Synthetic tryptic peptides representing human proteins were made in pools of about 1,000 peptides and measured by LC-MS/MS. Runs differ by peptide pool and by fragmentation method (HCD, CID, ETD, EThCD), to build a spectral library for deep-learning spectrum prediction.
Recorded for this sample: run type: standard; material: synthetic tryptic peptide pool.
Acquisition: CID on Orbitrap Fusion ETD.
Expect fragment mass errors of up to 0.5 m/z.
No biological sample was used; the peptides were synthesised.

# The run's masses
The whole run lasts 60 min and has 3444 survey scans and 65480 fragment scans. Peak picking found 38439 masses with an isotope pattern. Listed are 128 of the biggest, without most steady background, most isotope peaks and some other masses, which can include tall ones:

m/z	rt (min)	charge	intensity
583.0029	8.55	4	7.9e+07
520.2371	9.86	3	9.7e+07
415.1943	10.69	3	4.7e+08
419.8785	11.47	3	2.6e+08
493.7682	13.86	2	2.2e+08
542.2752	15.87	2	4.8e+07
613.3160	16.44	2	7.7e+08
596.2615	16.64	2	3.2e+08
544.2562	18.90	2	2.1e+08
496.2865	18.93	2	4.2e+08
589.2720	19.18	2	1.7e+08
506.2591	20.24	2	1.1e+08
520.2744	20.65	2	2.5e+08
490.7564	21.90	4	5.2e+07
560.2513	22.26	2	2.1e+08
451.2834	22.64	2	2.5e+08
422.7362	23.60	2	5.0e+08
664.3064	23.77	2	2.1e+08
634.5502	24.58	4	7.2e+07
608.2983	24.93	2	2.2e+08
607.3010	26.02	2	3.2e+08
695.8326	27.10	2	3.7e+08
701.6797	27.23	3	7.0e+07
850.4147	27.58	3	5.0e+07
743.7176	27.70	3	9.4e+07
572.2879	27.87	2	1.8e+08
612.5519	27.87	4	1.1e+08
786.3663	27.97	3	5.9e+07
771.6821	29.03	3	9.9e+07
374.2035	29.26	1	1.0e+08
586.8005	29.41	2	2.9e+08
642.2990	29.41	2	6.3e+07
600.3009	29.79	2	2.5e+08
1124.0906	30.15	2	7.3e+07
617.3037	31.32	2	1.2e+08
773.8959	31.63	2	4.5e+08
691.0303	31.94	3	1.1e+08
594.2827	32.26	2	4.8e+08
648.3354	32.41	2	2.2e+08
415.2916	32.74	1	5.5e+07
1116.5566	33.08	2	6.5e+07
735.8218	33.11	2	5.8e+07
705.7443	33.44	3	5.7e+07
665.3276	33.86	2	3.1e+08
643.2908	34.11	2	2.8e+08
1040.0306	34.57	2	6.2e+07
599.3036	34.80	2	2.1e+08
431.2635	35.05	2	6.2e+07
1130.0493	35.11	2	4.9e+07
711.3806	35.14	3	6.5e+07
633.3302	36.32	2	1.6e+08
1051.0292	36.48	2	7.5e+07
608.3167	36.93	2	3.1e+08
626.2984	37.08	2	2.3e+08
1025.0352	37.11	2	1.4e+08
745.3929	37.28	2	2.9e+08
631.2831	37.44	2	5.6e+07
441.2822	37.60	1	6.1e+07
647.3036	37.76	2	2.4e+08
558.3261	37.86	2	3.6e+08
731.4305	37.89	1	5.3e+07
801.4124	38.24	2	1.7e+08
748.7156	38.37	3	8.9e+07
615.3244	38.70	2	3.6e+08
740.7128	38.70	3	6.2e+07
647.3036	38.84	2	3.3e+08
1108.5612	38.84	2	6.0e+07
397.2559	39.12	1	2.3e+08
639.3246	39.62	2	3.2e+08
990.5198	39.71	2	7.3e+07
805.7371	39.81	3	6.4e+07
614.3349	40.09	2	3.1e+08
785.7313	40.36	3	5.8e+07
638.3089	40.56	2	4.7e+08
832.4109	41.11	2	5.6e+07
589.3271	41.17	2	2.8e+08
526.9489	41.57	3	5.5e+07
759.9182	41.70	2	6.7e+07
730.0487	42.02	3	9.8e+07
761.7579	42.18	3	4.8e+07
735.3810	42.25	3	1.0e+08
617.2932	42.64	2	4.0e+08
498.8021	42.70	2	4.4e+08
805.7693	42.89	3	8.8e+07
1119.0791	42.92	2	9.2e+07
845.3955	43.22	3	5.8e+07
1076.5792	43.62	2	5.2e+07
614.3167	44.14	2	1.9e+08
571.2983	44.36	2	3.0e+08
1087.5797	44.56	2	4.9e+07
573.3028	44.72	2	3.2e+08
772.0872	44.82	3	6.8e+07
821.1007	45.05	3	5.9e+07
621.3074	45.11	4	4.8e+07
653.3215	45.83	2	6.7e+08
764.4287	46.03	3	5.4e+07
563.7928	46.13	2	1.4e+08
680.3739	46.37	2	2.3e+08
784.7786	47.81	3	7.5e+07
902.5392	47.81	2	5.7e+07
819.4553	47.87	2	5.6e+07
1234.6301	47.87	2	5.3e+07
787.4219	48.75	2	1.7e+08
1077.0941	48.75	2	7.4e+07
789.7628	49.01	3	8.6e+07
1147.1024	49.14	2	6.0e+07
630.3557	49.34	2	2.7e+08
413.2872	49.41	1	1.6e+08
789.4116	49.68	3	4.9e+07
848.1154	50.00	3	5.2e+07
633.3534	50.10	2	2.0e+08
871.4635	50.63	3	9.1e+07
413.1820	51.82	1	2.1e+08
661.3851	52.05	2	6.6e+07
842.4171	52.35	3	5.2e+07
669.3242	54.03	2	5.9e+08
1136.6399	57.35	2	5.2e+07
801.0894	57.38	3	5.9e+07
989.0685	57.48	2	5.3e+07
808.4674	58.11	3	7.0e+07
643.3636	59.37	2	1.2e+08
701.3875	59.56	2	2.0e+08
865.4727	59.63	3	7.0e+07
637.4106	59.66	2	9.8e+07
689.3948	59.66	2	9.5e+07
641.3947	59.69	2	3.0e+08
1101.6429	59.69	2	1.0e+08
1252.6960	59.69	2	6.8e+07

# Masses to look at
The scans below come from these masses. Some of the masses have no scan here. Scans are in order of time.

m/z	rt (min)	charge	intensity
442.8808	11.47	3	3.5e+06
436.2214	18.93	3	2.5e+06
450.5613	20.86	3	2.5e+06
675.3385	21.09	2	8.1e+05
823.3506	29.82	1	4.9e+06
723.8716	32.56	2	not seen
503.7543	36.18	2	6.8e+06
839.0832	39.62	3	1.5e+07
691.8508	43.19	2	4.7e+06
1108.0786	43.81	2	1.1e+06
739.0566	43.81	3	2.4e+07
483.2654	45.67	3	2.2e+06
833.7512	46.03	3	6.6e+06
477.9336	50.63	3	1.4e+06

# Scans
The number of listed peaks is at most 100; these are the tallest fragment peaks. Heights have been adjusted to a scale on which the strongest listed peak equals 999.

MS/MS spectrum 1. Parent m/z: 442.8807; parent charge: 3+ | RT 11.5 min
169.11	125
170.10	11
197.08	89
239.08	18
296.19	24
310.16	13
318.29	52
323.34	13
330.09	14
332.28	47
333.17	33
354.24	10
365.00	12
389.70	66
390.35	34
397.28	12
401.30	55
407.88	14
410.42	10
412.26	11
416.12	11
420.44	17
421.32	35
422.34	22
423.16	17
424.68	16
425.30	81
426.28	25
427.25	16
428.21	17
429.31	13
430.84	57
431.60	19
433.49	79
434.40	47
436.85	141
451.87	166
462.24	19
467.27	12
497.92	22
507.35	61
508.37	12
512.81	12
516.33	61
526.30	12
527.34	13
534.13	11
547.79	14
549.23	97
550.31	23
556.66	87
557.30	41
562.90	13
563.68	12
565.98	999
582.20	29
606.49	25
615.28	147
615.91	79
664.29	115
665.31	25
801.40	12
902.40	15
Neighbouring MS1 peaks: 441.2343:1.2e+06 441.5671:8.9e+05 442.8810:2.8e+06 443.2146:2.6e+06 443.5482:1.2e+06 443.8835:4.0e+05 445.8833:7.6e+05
Explained peaks:
y5+: 549.23
y6+: 664.29
y7++: 401.30
y8++: 451.87
y9++: 516.33
y10++: 565.98
y11++: 615.28
b2+: 197.08
b3+: 296.19
b4+: 425.30
b6++: 332.28
b7++: 389.70
b9++: 497.92
y9-H2O++: 507.35
y10-H2O++: 556.66
a2+: 169.11
p-H2O+++: 436.85
b4+ M+1: 426.28
y5+ M+1: 550.31
y6+ M+1: 665.31
Putative IDs:
1) PVVETHDSEASR (0.99)

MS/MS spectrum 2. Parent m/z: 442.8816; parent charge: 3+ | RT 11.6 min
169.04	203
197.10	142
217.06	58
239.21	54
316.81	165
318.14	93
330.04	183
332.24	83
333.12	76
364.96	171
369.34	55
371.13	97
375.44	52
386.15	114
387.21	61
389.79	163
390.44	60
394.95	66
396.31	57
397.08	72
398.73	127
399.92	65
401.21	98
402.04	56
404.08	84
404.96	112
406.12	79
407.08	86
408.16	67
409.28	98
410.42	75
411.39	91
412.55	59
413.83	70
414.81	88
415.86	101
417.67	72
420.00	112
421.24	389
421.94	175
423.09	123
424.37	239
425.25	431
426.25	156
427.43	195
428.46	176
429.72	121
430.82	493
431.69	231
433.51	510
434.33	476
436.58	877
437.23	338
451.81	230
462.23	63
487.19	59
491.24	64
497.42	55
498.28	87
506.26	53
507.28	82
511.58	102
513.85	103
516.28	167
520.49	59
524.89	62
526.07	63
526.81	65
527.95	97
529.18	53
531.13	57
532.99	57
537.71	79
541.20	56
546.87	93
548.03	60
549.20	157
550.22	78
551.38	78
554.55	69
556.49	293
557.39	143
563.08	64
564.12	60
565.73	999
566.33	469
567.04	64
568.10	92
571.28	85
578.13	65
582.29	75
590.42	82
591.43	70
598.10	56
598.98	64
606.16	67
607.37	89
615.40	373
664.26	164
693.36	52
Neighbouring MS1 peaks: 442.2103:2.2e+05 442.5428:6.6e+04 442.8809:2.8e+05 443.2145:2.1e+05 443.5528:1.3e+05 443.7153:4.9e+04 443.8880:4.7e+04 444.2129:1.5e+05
The same precursor as scan 1 and at about the same time. Shared peaks include that scan's b7++, y5+, y6+, y7++, y8++, y9++, y10++ and y11++.
Explained peaks:
y4+: 462.23
y5+: 549.20
y6+: 664.26
y7++: 401.21
y8++: 451.81
y9++: 516.28
y10++: 565.73
y11++: 615.40
b2+: 197.10
b4+: 425.25
b6++: 332.24
b7++: 389.79
b8++: 433.51
a2+: 169.04
p-H2O+++: 437.23
b4+ M+1: 426.25
Putative IDs:
1) PVVETHDSEASR (0.99)

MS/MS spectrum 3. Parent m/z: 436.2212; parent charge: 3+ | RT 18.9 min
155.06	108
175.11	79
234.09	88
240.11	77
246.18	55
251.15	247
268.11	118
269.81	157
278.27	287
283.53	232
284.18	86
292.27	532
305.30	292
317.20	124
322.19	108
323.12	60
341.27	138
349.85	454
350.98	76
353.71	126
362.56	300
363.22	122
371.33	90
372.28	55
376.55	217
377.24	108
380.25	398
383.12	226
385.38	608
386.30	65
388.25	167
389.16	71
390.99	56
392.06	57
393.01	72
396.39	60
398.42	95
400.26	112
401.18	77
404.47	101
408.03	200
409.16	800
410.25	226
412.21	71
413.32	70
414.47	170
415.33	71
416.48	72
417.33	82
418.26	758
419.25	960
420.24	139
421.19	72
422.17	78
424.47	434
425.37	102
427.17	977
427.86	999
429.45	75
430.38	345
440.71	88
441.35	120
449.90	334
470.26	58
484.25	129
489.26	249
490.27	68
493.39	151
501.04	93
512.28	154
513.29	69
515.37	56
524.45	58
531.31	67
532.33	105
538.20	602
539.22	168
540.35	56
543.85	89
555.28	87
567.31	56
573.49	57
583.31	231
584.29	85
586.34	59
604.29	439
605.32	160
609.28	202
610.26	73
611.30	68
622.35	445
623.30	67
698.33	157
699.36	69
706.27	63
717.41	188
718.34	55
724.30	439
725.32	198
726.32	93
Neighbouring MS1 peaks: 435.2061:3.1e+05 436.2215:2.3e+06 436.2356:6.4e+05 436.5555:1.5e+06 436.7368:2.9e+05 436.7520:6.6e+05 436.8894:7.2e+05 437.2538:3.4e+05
Explained peaks:
y1+: 175.11
y2+: 322.19
y3+: 409.16
y4+: 538.20
y5+: 609.28
y6+: 724.30
y6++: 362.56
y7++: 398.42
b5+: 512.28
b6+: 583.31
b6++: 292.27
b7+: 698.33
b7++: 349.85
b8++: 385.38
b9++: 449.90
b10++: 493.39
p-H2O+++: 430.38
y3+ M+1: 410.25
b5+ M+1: 513.29
y4+ M+1: 539.22
b6+ M+1: 584.29
y5+ M+1: 610.26
b7+ M+1: 699.36
y6+ M+1: 725.32
Putative IDs:
1) LRGNAADAESFR (0.99)

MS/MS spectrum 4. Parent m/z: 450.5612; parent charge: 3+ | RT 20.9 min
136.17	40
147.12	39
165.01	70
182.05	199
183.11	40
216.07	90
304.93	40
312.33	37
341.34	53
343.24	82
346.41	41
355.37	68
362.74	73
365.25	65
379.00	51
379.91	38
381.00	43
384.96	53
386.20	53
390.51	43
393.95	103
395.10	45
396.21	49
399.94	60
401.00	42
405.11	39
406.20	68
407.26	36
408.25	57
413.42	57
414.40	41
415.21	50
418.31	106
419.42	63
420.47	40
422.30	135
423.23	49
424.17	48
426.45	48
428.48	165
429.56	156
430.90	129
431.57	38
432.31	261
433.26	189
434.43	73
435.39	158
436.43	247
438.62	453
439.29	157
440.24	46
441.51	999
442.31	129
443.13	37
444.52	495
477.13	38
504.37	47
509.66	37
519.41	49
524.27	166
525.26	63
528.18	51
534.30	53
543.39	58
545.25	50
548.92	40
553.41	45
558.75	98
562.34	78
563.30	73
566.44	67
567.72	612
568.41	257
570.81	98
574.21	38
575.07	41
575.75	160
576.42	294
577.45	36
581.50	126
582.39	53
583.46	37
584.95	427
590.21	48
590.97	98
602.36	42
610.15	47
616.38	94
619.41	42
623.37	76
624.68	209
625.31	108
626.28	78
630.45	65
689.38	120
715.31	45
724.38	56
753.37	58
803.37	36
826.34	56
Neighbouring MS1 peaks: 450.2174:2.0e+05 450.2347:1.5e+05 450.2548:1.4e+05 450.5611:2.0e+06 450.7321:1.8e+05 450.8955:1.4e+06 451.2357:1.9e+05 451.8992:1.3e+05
Explained peaks:
y1+: 182.05
y3+: 396.21
y4+: 524.27
y5+: 623.37
y6+: 724.38
y10++: 567.72
y11++: 624.68
b2+: 216.07
b8+: 826.34
b11++: 584.95
y7-H2O++: 418.31
b4-H2O+: 422.30
b11-H2O++: 575.75
p-H2O+++: 444.52
immonium Y: 136.17
y4+ M+1: 525.26
Putative IDs:
1) TNSHGETVKTLY (0.99)

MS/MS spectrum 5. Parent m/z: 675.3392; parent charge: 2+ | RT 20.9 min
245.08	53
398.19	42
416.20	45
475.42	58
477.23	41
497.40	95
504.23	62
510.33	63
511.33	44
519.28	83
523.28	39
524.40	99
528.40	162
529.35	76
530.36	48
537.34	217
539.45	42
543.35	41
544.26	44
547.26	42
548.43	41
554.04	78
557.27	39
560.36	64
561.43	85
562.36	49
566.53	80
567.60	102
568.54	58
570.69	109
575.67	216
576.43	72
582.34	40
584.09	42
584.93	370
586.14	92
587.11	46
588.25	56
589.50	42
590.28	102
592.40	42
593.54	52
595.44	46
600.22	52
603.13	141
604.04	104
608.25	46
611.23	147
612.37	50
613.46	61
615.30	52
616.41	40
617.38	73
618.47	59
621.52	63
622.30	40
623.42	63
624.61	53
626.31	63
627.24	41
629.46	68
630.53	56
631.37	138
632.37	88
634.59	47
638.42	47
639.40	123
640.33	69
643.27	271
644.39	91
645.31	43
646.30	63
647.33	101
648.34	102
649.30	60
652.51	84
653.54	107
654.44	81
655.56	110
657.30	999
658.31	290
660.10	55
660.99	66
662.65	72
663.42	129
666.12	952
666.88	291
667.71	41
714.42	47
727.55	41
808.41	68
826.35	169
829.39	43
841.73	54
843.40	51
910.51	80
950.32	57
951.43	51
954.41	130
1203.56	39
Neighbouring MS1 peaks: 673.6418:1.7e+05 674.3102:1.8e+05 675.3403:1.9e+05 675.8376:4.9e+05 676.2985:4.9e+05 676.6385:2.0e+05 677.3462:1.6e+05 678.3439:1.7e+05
The same neutral mass as scan 4, at another charge and at about the same time. Recurring here: that scan's b8+, b11++ and y5+.
Explained peaks:
y5+: 623.42
y8+: 910.51
b5+: 497.40
b6+: 626.31
b8+: 826.35
b9+: 954.41
b10++: 528.40
b11++: 584.93
b6-H2O+: 608.25
b8-H2O+: 808.41
y4+ or y9++: 524.40
p-H2O++: 666.12
Putative IDs:
1) TNSHGETVKTLY (0.99)

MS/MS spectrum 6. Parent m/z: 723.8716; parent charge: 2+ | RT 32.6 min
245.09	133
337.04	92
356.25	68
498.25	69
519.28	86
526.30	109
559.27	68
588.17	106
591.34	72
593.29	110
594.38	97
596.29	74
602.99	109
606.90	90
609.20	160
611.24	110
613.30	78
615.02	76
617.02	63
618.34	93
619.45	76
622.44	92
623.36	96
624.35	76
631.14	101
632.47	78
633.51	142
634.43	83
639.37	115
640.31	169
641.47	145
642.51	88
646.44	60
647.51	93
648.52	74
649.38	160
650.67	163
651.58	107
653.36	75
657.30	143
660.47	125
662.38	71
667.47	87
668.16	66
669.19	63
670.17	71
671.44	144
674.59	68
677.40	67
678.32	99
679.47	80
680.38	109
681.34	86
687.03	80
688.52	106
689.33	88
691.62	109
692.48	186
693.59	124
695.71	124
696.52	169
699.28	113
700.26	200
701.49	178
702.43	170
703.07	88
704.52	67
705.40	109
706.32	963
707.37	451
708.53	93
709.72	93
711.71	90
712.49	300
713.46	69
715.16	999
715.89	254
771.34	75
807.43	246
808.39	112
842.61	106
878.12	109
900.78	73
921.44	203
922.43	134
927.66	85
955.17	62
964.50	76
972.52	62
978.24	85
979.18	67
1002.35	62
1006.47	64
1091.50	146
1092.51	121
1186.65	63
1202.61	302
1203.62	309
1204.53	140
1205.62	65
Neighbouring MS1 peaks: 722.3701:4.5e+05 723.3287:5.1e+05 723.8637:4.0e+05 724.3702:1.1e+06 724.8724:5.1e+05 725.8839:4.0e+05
Explained peaks:
y2+: 245.09
y7+: 807.43
y8+: 921.44
y10+: 1091.50
y11++: 602.99
b3+: 356.25
b5+: 526.30
b6+: 640.31
b11+: 1202.61
y11-H2O+: 1186.65
a5+: 498.25
p-H2O++: 715.16
y7+ M+1: 808.39
y8+ M+1: 922.43
y10+ M+1: 1092.51
Putative IDs:
1) NQLGLNPQSHLPE (0.99)

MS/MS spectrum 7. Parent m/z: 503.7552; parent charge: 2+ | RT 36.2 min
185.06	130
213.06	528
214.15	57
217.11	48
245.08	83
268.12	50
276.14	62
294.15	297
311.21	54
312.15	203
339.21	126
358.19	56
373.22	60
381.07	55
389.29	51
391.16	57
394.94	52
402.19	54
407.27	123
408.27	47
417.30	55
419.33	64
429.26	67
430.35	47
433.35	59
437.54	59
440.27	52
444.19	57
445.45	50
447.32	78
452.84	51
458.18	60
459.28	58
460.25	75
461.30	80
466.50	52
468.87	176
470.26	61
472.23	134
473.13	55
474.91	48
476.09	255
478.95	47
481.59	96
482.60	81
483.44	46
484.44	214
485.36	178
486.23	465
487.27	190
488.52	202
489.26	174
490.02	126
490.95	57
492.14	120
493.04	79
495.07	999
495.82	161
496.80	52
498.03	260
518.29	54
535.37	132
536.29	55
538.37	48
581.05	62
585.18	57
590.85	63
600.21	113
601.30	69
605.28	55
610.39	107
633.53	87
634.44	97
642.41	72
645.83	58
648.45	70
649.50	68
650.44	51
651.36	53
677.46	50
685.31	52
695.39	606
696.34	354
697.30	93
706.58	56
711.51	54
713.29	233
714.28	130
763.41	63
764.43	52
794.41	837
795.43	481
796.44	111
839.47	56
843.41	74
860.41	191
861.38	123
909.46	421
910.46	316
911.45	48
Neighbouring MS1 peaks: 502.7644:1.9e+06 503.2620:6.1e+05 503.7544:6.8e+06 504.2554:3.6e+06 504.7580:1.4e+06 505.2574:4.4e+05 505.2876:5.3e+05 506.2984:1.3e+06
Explained peaks:
y3+: 407.27
y4+: 535.37
y5+: 695.39
y6+: 794.41
y7+: 909.46
b2+: 213.06
b3+: 312.15
b4+: 472.23
b5+: 600.21
b6+: 713.29
b7+: 860.41
y2-H2O+: 276.14
y3-H2O+: 389.29
y4-NH3+: 518.29
b7-NH3+: 843.41
a2+: 185.06
y2+ or b3-H2O+: 294.15
p-H2O++: 495.07
y3+ M+1: 408.27
b4+ M+1: 473.13
y4+ M+1: 536.29
y5+ M+1: 696.34
b6+ M+1: 714.28
y6+ M+1: 795.43
b7+ M+1: 861.38
Putative IDs:
1) PDVC(cam)QLFK (0.99)

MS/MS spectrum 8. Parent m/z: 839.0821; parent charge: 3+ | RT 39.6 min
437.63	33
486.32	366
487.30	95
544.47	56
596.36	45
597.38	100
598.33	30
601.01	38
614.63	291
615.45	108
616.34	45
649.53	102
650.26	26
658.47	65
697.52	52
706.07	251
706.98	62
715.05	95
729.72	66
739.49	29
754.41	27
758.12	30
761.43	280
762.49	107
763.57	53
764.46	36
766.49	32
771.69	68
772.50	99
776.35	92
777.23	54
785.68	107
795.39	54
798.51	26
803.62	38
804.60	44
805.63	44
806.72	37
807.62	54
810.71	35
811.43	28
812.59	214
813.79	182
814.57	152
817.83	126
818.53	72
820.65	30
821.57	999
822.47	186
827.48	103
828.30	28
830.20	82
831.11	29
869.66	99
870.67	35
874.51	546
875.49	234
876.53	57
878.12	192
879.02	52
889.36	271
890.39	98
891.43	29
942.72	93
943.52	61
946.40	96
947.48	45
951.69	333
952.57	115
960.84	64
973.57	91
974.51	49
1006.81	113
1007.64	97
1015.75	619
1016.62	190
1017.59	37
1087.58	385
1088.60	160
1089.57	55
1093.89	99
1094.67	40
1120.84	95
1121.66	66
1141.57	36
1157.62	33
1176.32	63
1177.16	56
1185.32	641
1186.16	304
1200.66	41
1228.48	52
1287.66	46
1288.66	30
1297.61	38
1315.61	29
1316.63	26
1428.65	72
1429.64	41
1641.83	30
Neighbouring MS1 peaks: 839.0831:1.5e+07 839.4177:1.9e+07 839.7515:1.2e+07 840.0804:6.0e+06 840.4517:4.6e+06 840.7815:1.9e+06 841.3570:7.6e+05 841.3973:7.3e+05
Explained peaks:
y4+: 486.32
y6+: 761.43
y7+: 874.51
y8+: 973.57
y9+: 1087.58
y10+: 1200.66
y11+: 1287.66
y14++: 785.68
b6+: 776.35
b7+: 889.36
b8+: 946.40
b10+: 1157.62
b11+: 1228.48
b11++: 614.63
b12+: 1315.61
b12++: 658.47
b13+: 1428.65
b13++: 715.05
b15+: 1641.83
b15++: 821.57
b16++: 878.12
b17++: 951.69
b18++: 1015.75
b20++: 1120.84
b21++: 1185.32
y5-H2O+: 596.36
y5-NH3+: 597.38
b12-H2O+: 1297.61
b12-H2O++: 649.53
b13-H2O++: 706.07
b15-H2O++: 812.59
b17-H2O++: 942.72
y4+ M+1: 487.30
y6+ M+1: 762.49
b6+ M+1: 777.23
y7+ M+1: 875.49
b7+ M+1: 890.39
b8+ M+1: 947.48
y8+ M+1: 974.51
y9+ M+1: 1088.60
y11+ M+1: 1288.66
b12+ M+1: 1316.63
b13+ M+1: 1429.64
Putative IDs:
1) HLSDYC(cam)IGPNASINVIM(ox)QPLEK (0.99)

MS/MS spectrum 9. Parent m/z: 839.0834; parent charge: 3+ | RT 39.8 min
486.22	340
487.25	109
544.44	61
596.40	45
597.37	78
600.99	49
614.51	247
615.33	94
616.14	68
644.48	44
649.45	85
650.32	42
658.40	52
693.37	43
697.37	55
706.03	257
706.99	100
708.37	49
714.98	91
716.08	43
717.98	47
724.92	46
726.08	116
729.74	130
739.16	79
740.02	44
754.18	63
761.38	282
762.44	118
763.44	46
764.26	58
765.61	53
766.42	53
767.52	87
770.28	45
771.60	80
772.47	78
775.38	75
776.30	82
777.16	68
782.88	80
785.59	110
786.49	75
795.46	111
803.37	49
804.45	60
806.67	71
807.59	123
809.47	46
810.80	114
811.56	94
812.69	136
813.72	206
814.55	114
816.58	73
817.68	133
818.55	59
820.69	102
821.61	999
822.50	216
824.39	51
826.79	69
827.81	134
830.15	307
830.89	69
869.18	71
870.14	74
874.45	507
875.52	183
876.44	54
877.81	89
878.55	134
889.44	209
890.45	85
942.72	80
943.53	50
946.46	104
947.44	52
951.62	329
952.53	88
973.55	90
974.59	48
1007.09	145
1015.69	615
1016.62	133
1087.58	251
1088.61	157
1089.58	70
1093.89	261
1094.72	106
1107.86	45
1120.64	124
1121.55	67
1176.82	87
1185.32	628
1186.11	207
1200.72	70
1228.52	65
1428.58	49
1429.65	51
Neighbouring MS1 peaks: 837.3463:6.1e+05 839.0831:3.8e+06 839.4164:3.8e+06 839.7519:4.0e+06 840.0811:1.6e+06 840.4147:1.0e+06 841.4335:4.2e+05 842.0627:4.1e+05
The same precursor as scan 8 and at about the same time. Recurring here: that scan's b21++, y4+, y6+, y7+, y8+, y9+, y10+ and y14++.
Explained peaks:
y4+: 486.22
y6+: 761.38
y7+: 874.45
y8+: 973.55
y9+: 1087.58
y10+: 1200.72
y11++: 644.48
y14++: 785.59
b6+: 776.30
b7+: 889.44
b8+: 946.46
b11+: 1228.52
b12++: 658.40
b13+: 1428.58
b13++: 714.98
b15++: 821.61
b16++: 877.81
b17++: 951.62
b18++: 1015.69
b20++: 1120.64
b21++: 1185.32
y5-H2O+: 596.40
b12-H2O++: 649.45
b13-H2O++: 706.03
y4+ M+1: 487.25
y6+ M+1: 762.44
y7+ M+1: 875.52
b7+ M+1: 890.45
b8+ M+1: 947.44
y8+ M+1: 974.59
y9+ M+1: 1088.61
b13+ M+1: 1429.65
Putative IDs:
1) HLSDYC(cam)IGPNASINVIM(ox)QPLEK (0.99)

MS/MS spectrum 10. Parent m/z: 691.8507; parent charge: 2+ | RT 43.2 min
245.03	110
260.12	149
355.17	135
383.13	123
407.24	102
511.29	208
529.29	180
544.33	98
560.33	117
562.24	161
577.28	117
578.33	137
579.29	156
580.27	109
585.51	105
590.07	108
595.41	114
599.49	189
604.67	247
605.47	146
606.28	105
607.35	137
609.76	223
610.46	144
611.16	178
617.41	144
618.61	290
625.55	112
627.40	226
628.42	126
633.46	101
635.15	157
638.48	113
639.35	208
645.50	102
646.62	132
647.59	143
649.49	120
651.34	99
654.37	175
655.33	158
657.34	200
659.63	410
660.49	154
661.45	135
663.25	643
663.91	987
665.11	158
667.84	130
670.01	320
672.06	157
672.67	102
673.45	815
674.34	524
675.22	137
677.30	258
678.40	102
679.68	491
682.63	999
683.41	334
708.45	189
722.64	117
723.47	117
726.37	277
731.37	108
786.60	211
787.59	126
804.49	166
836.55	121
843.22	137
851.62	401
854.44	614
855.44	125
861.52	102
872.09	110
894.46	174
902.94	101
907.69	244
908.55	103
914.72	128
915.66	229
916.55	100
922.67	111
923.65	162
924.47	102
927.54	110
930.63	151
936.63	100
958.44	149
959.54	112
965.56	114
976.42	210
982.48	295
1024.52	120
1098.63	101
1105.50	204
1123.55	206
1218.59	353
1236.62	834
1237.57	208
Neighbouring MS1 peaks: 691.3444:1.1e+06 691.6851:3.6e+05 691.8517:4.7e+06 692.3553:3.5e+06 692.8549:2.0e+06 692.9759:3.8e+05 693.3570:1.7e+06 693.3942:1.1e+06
Explained peaks:
y3+: 407.24
y5+: 579.29
y6+: 726.37
y7+: 854.44
y8+: 982.48
b5+: 529.29
b6+: 657.34
b7+: 804.49
b8+: 861.52
b9+: 976.42
b10+: 1123.55
b11+: 1236.62
b4-H2O+: 383.13
b5-H2O+: 511.29
b6-H2O+: 639.35
b9-H2O+: 958.44
b10-H2O+: 1105.50
b11-H2O+: 1218.59
y2+ or a3+: 260.12
y5-NH3+ or b10++: 562.24
p-H2O++: 682.63
y7+ M+1: 855.44
b9-H2O+ M+1: 959.54
b11+ M+1: 1237.57
Putative IDs:
1) EGTLQKFGDFLQ (0.99)

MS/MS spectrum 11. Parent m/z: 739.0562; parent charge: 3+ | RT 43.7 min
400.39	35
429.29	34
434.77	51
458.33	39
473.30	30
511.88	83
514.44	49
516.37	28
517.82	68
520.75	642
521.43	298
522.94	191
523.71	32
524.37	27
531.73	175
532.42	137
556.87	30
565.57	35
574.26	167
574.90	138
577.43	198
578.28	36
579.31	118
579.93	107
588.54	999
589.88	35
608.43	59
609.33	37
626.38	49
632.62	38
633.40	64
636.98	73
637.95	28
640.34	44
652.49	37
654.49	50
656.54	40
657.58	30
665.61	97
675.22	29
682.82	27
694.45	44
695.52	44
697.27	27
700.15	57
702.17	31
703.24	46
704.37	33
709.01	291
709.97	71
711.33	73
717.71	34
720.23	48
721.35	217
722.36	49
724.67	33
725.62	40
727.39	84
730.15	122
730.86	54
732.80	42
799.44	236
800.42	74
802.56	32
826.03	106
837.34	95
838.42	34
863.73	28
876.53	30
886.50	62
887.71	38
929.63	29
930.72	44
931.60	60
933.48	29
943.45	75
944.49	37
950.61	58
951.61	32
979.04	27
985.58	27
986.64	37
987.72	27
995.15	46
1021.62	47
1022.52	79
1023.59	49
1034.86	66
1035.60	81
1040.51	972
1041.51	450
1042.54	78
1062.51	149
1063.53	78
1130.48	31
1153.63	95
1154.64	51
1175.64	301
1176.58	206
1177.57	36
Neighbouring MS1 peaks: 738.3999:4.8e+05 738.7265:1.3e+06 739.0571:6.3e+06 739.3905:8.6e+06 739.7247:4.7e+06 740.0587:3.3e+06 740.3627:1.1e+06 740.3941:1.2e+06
Explained peaks:
y5+: 516.37
y8+: 799.44
y9+: 886.50
y10+: 943.45
y11+: 1040.51
y11++: 520.75
y12+: 1153.63
y12++: 577.43
b8+: 876.53
b10+: 1062.51
b10++: 531.73
b11+: 1175.64
b11++: 588.54
b13++: 665.61
b14++: 709.01
y11-H2O++: 511.88
b11-H2O++: 579.31
y8+ M+1: 800.42
y10+ M+1: 944.49
y11+ M+1: 1041.51
b10+ M+1: 1063.53
y12+ M+1: 1154.64
b11+ M+1: 1176.58
Putative IDs:
1) GHGPVWIESVLPGSPADNAALK (0.90)

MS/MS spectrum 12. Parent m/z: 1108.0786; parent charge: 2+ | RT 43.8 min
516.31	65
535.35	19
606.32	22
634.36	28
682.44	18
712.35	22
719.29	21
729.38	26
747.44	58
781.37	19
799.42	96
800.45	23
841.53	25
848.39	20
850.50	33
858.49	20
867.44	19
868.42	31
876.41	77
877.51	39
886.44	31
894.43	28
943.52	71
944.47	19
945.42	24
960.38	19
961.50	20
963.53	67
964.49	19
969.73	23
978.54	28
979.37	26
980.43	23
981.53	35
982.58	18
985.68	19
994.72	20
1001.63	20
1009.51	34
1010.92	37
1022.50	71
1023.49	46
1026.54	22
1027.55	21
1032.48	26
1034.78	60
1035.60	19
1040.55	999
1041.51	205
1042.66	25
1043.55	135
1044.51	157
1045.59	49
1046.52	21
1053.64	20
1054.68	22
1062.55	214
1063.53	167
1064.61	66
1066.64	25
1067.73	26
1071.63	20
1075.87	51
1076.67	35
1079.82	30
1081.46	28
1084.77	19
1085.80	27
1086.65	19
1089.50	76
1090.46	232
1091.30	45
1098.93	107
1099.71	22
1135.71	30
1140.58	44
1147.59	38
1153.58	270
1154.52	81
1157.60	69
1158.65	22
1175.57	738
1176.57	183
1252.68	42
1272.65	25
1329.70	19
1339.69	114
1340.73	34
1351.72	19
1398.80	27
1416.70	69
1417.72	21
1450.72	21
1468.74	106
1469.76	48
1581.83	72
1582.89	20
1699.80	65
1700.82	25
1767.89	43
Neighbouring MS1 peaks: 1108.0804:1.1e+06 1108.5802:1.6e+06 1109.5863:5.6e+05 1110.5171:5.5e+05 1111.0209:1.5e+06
The same neutral mass as scan 11, at another charge and at about the same time. The peaks in common include that scan's b10+, b11+, y5+, y8+, y9+, y10+, y11+ and y12+.
Explained peaks:
y5+: 516.31
y8+: 799.42
y9+: 886.44
y10+: 943.52
y11+: 1040.55
y12+: 1153.58
y13+: 1252.68
y14+: 1339.69
y15+: 1468.74
y16+: 1581.83
y17+: 1767.89
b6+: 634.36
b7+: 747.44
b8+: 876.41
b9+: 963.53
b10+: 1062.55
b11+: 1175.57
b12+: 1272.65
b13+: 1329.70
b14+: 1416.70
b17+: 1699.80
y9-H2O+: 868.42
y11-H2O+: 1022.50
y15-H2O+: 1450.72
b7-H2O+: 729.38
b8-H2O+: 858.49
b9-H2O+: 945.42
b10-H2O+: 1044.51
b11-H2O+: 1157.60
a6+: 606.32
a7+: 719.29
a11+: 1147.59
p-H2O++: 1098.93
y8+ M+1: 800.45
b8+ M+1: 877.51
y10+ M+1: 944.47
b9+ M+1: 964.49
y11+ M+1: 1041.51
b10-H2O+ M+1: 1045.59
b10+ M+1: 1063.53
y12+ M+1: 1154.52
b11-H2O+ M+1: 1158.65
b11+ M+1: 1176.57
y14+ M+1: 1340.73
b14+ M+1: 1417.72
y15+ M+1: 1469.76
y16+ M+1: 1582.89
b17+ M+1: 1700.82
Putative IDs:
1) GHGPVWIESVLPGSPADNAALK (0.99)

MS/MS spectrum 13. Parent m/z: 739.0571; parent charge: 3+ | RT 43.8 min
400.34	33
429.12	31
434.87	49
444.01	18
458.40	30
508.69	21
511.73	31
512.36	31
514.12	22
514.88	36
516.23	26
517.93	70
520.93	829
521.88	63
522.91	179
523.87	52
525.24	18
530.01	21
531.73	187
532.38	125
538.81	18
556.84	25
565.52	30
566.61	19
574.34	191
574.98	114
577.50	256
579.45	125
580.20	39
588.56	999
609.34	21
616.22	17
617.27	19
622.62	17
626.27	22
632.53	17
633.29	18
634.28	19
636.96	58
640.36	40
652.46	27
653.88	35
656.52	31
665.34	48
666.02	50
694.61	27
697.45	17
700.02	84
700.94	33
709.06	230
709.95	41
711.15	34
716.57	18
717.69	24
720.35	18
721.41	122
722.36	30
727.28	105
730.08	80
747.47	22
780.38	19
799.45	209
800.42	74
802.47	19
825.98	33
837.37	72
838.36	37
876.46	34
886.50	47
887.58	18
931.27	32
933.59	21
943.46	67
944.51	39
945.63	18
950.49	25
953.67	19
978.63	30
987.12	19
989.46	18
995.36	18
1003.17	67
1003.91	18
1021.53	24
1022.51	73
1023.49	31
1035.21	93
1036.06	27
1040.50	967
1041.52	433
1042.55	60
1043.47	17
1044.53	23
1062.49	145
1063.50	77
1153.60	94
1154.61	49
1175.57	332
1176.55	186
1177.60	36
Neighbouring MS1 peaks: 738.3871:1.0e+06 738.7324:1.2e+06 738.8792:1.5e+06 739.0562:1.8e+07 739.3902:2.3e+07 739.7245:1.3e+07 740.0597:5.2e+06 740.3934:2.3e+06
Same precursor as scan 11 and at about the same time. The peaks in common include scan 11's y5+, y8+, y9+, y10+, y11+, y11++, y12+ and y12++.
Explained peaks:
y5+: 516.23
y8+: 799.45
y9+: 886.50
y10+: 943.46
y11+: 1040.50
y11++: 520.93
y12+: 1153.60
y12++: 577.50
b7+: 747.47
b8+: 876.46
b10+: 1062.49
b10++: 531.73
b11+: 1175.57
b11++: 588.56
b13++: 665.34
b14++: 709.06
b21++: 1035.21
b10-H2O+: 1044.53
b10-H2O++: 522.91
b11-H2O++: 579.45
b14-H2O++: 700.02
y8+ M+1: 800.42
y9+ M+1: 887.58
y10+ M+1: 944.51
y11+ M+1: 1041.52
b10+ M+1: 1063.50
y12+ M+1: 1154.61
b11+ M+1: 1176.55
Putative IDs:
1) GHGPVWIESVLPGSPADNAALK (0.99)

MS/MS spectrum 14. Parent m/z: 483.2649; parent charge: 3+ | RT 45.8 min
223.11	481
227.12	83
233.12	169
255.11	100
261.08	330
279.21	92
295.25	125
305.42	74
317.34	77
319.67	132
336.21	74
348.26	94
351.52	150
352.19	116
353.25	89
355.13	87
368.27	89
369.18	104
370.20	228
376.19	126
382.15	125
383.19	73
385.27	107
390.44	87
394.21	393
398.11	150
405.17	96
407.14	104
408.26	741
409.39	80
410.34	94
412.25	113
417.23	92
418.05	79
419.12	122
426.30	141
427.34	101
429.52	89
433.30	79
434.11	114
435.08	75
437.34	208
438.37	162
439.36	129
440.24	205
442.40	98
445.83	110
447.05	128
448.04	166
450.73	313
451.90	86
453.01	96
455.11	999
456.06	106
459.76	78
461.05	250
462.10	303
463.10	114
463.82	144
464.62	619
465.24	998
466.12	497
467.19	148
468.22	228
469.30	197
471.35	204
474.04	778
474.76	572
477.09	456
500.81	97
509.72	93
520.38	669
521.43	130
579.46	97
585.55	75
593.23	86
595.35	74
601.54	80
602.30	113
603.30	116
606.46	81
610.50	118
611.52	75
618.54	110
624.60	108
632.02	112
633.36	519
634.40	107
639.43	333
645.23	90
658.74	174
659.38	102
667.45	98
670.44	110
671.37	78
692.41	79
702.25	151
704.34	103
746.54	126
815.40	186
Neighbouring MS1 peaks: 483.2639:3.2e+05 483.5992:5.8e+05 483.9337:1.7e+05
Explained peaks:
y2+: 279.21
y4+: 520.38
y5+: 633.36
y5++: 317.34
y6+: 746.54
y10++: 639.43
y11+++: 459.76
b6+: 702.25
b7+: 815.40
b7++: 408.26
b8++: 464.62
b10++: 585.55
y5+ M+1: 634.40
Putative IDs:
1) AVHSC(cam)M(ox)ILLKFL (0.99)

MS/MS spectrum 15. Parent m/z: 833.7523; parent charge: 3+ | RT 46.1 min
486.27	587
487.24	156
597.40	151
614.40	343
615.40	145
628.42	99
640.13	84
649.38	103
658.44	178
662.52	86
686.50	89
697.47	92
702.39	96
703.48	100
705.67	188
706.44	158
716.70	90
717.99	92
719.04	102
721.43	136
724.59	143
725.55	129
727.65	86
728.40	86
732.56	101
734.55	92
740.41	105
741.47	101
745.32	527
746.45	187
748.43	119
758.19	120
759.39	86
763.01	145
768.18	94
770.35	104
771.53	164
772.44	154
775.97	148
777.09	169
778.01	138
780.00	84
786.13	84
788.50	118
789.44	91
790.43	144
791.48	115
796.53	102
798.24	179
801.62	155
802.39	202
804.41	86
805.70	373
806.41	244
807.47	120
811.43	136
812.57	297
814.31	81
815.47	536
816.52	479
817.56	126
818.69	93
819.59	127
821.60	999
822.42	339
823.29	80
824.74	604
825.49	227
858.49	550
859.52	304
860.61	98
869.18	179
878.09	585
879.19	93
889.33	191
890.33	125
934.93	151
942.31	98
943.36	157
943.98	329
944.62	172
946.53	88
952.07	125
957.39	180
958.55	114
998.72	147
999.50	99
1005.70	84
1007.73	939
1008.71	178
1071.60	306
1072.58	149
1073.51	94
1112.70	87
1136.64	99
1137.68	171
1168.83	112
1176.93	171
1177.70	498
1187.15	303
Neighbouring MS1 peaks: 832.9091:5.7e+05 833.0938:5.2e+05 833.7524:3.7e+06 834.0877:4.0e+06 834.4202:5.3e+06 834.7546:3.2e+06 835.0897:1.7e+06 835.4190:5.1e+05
Compared with scan 8, the neutral mass is about 15.99 Da lighter. Shared peaks include scan 8's b7+, b12++, b15++, b16++ and y4+. Moved by the same mass, divided by the ion's charge: scan 8's b18++ to 1007.73, b20++ to 1112.70, y6+ to 745.32, y7+ to 858.49, y9+ to 1071.60.
Explained peaks:
y4+: 486.27
y5+: 614.40
y6+: 745.32
y7+: 858.49
y9+: 1071.60
y15++: 805.70
b7+: 889.33
b12++: 658.44
b15++: 821.60
b16++: 878.09
b18++: 1007.73
b20++: 1112.70
y4+ M+1: 487.24
y5+ M+1: 615.40
y6+ M+1: 746.45
y7+ M+1: 859.52
b7+ M+1: 890.33
y9+ M+1: 1072.58
Putative IDs:
1) HLSDYC(cam)IGPNASINVIMQPLEK (0.99)

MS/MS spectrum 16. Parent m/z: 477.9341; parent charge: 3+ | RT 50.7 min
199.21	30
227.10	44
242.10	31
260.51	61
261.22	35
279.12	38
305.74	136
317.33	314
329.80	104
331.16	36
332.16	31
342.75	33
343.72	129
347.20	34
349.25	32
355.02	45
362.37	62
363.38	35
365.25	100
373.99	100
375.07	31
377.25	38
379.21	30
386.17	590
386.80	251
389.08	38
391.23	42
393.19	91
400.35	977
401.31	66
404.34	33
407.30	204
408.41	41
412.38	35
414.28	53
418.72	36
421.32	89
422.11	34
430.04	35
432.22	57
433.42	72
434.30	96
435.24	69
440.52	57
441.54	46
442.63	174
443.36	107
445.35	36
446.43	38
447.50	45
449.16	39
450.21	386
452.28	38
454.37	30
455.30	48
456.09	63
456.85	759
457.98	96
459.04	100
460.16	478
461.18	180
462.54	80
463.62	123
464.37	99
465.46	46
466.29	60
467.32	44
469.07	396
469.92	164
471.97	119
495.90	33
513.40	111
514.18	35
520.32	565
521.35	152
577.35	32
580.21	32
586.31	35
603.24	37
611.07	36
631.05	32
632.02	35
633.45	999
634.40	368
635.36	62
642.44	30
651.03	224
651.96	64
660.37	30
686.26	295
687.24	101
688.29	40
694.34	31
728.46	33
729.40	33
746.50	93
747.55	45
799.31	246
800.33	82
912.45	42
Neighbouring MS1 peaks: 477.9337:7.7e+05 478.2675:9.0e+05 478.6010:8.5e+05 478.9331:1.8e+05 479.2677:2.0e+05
Against scan 14, the neutral mass is about 15.99 Da lighter. Shared peaks include that scan's y2+, y4+, y5+, y5++ and y6+. Shifted by that mass, divided by the ion's charge: scan 14's b6+ to 686.26, b7+ to 799.31, b7++ to 400.35, b8++ to 456.85.
Explained peaks:
y2+: 279.12
y3+: 407.30
y4+: 520.32
y5+: 633.45
y5++: 317.33
y6+: 746.50
y6++: 373.99
y10+++: 421.32
b6+: 686.26
b6++: 343.72
b7+: 799.31
b7++: 400.35
b8+: 912.45
b8++: 456.85
b9++: 513.40
b11++: 651.03
b11+++: 434.30
p-H2O+++: 471.97
y3+ M+1: 408.41
y4+ M+1: 521.35
y5+ M+1: 634.40
b6+ M+1: 687.24
y6+ M+1: 747.55
b7+ M+1: 800.33
Putative IDs:
1) AVHSC(cam)MILLKFL (0.99)

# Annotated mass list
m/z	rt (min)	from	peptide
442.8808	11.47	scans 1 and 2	PVVETHDSEASR
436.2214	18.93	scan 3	LRGNAADAESFR
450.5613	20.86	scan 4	TNSHGETVKTLY
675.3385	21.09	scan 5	TNSHGETVKTLY
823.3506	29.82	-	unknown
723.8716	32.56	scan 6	NQLGLNPQSHLPE
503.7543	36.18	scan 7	PDVC(cam)QLFK
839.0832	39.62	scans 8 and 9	HLSDYC(cam)IGPNASINVIM(ox)QPLEK
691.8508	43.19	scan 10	EGTLQKFGDFLQ
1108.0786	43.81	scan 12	GHGPVWIESVLPGSPADNAALK
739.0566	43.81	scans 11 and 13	GHGPVWIESVLPGSPADNAALK
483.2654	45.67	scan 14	AVHSC(cam)M(ox)ILLKFL
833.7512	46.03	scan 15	HLSDYC(cam)IGPNASINVIMQPLEK
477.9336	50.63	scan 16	AVHSC(cam)MILLKFL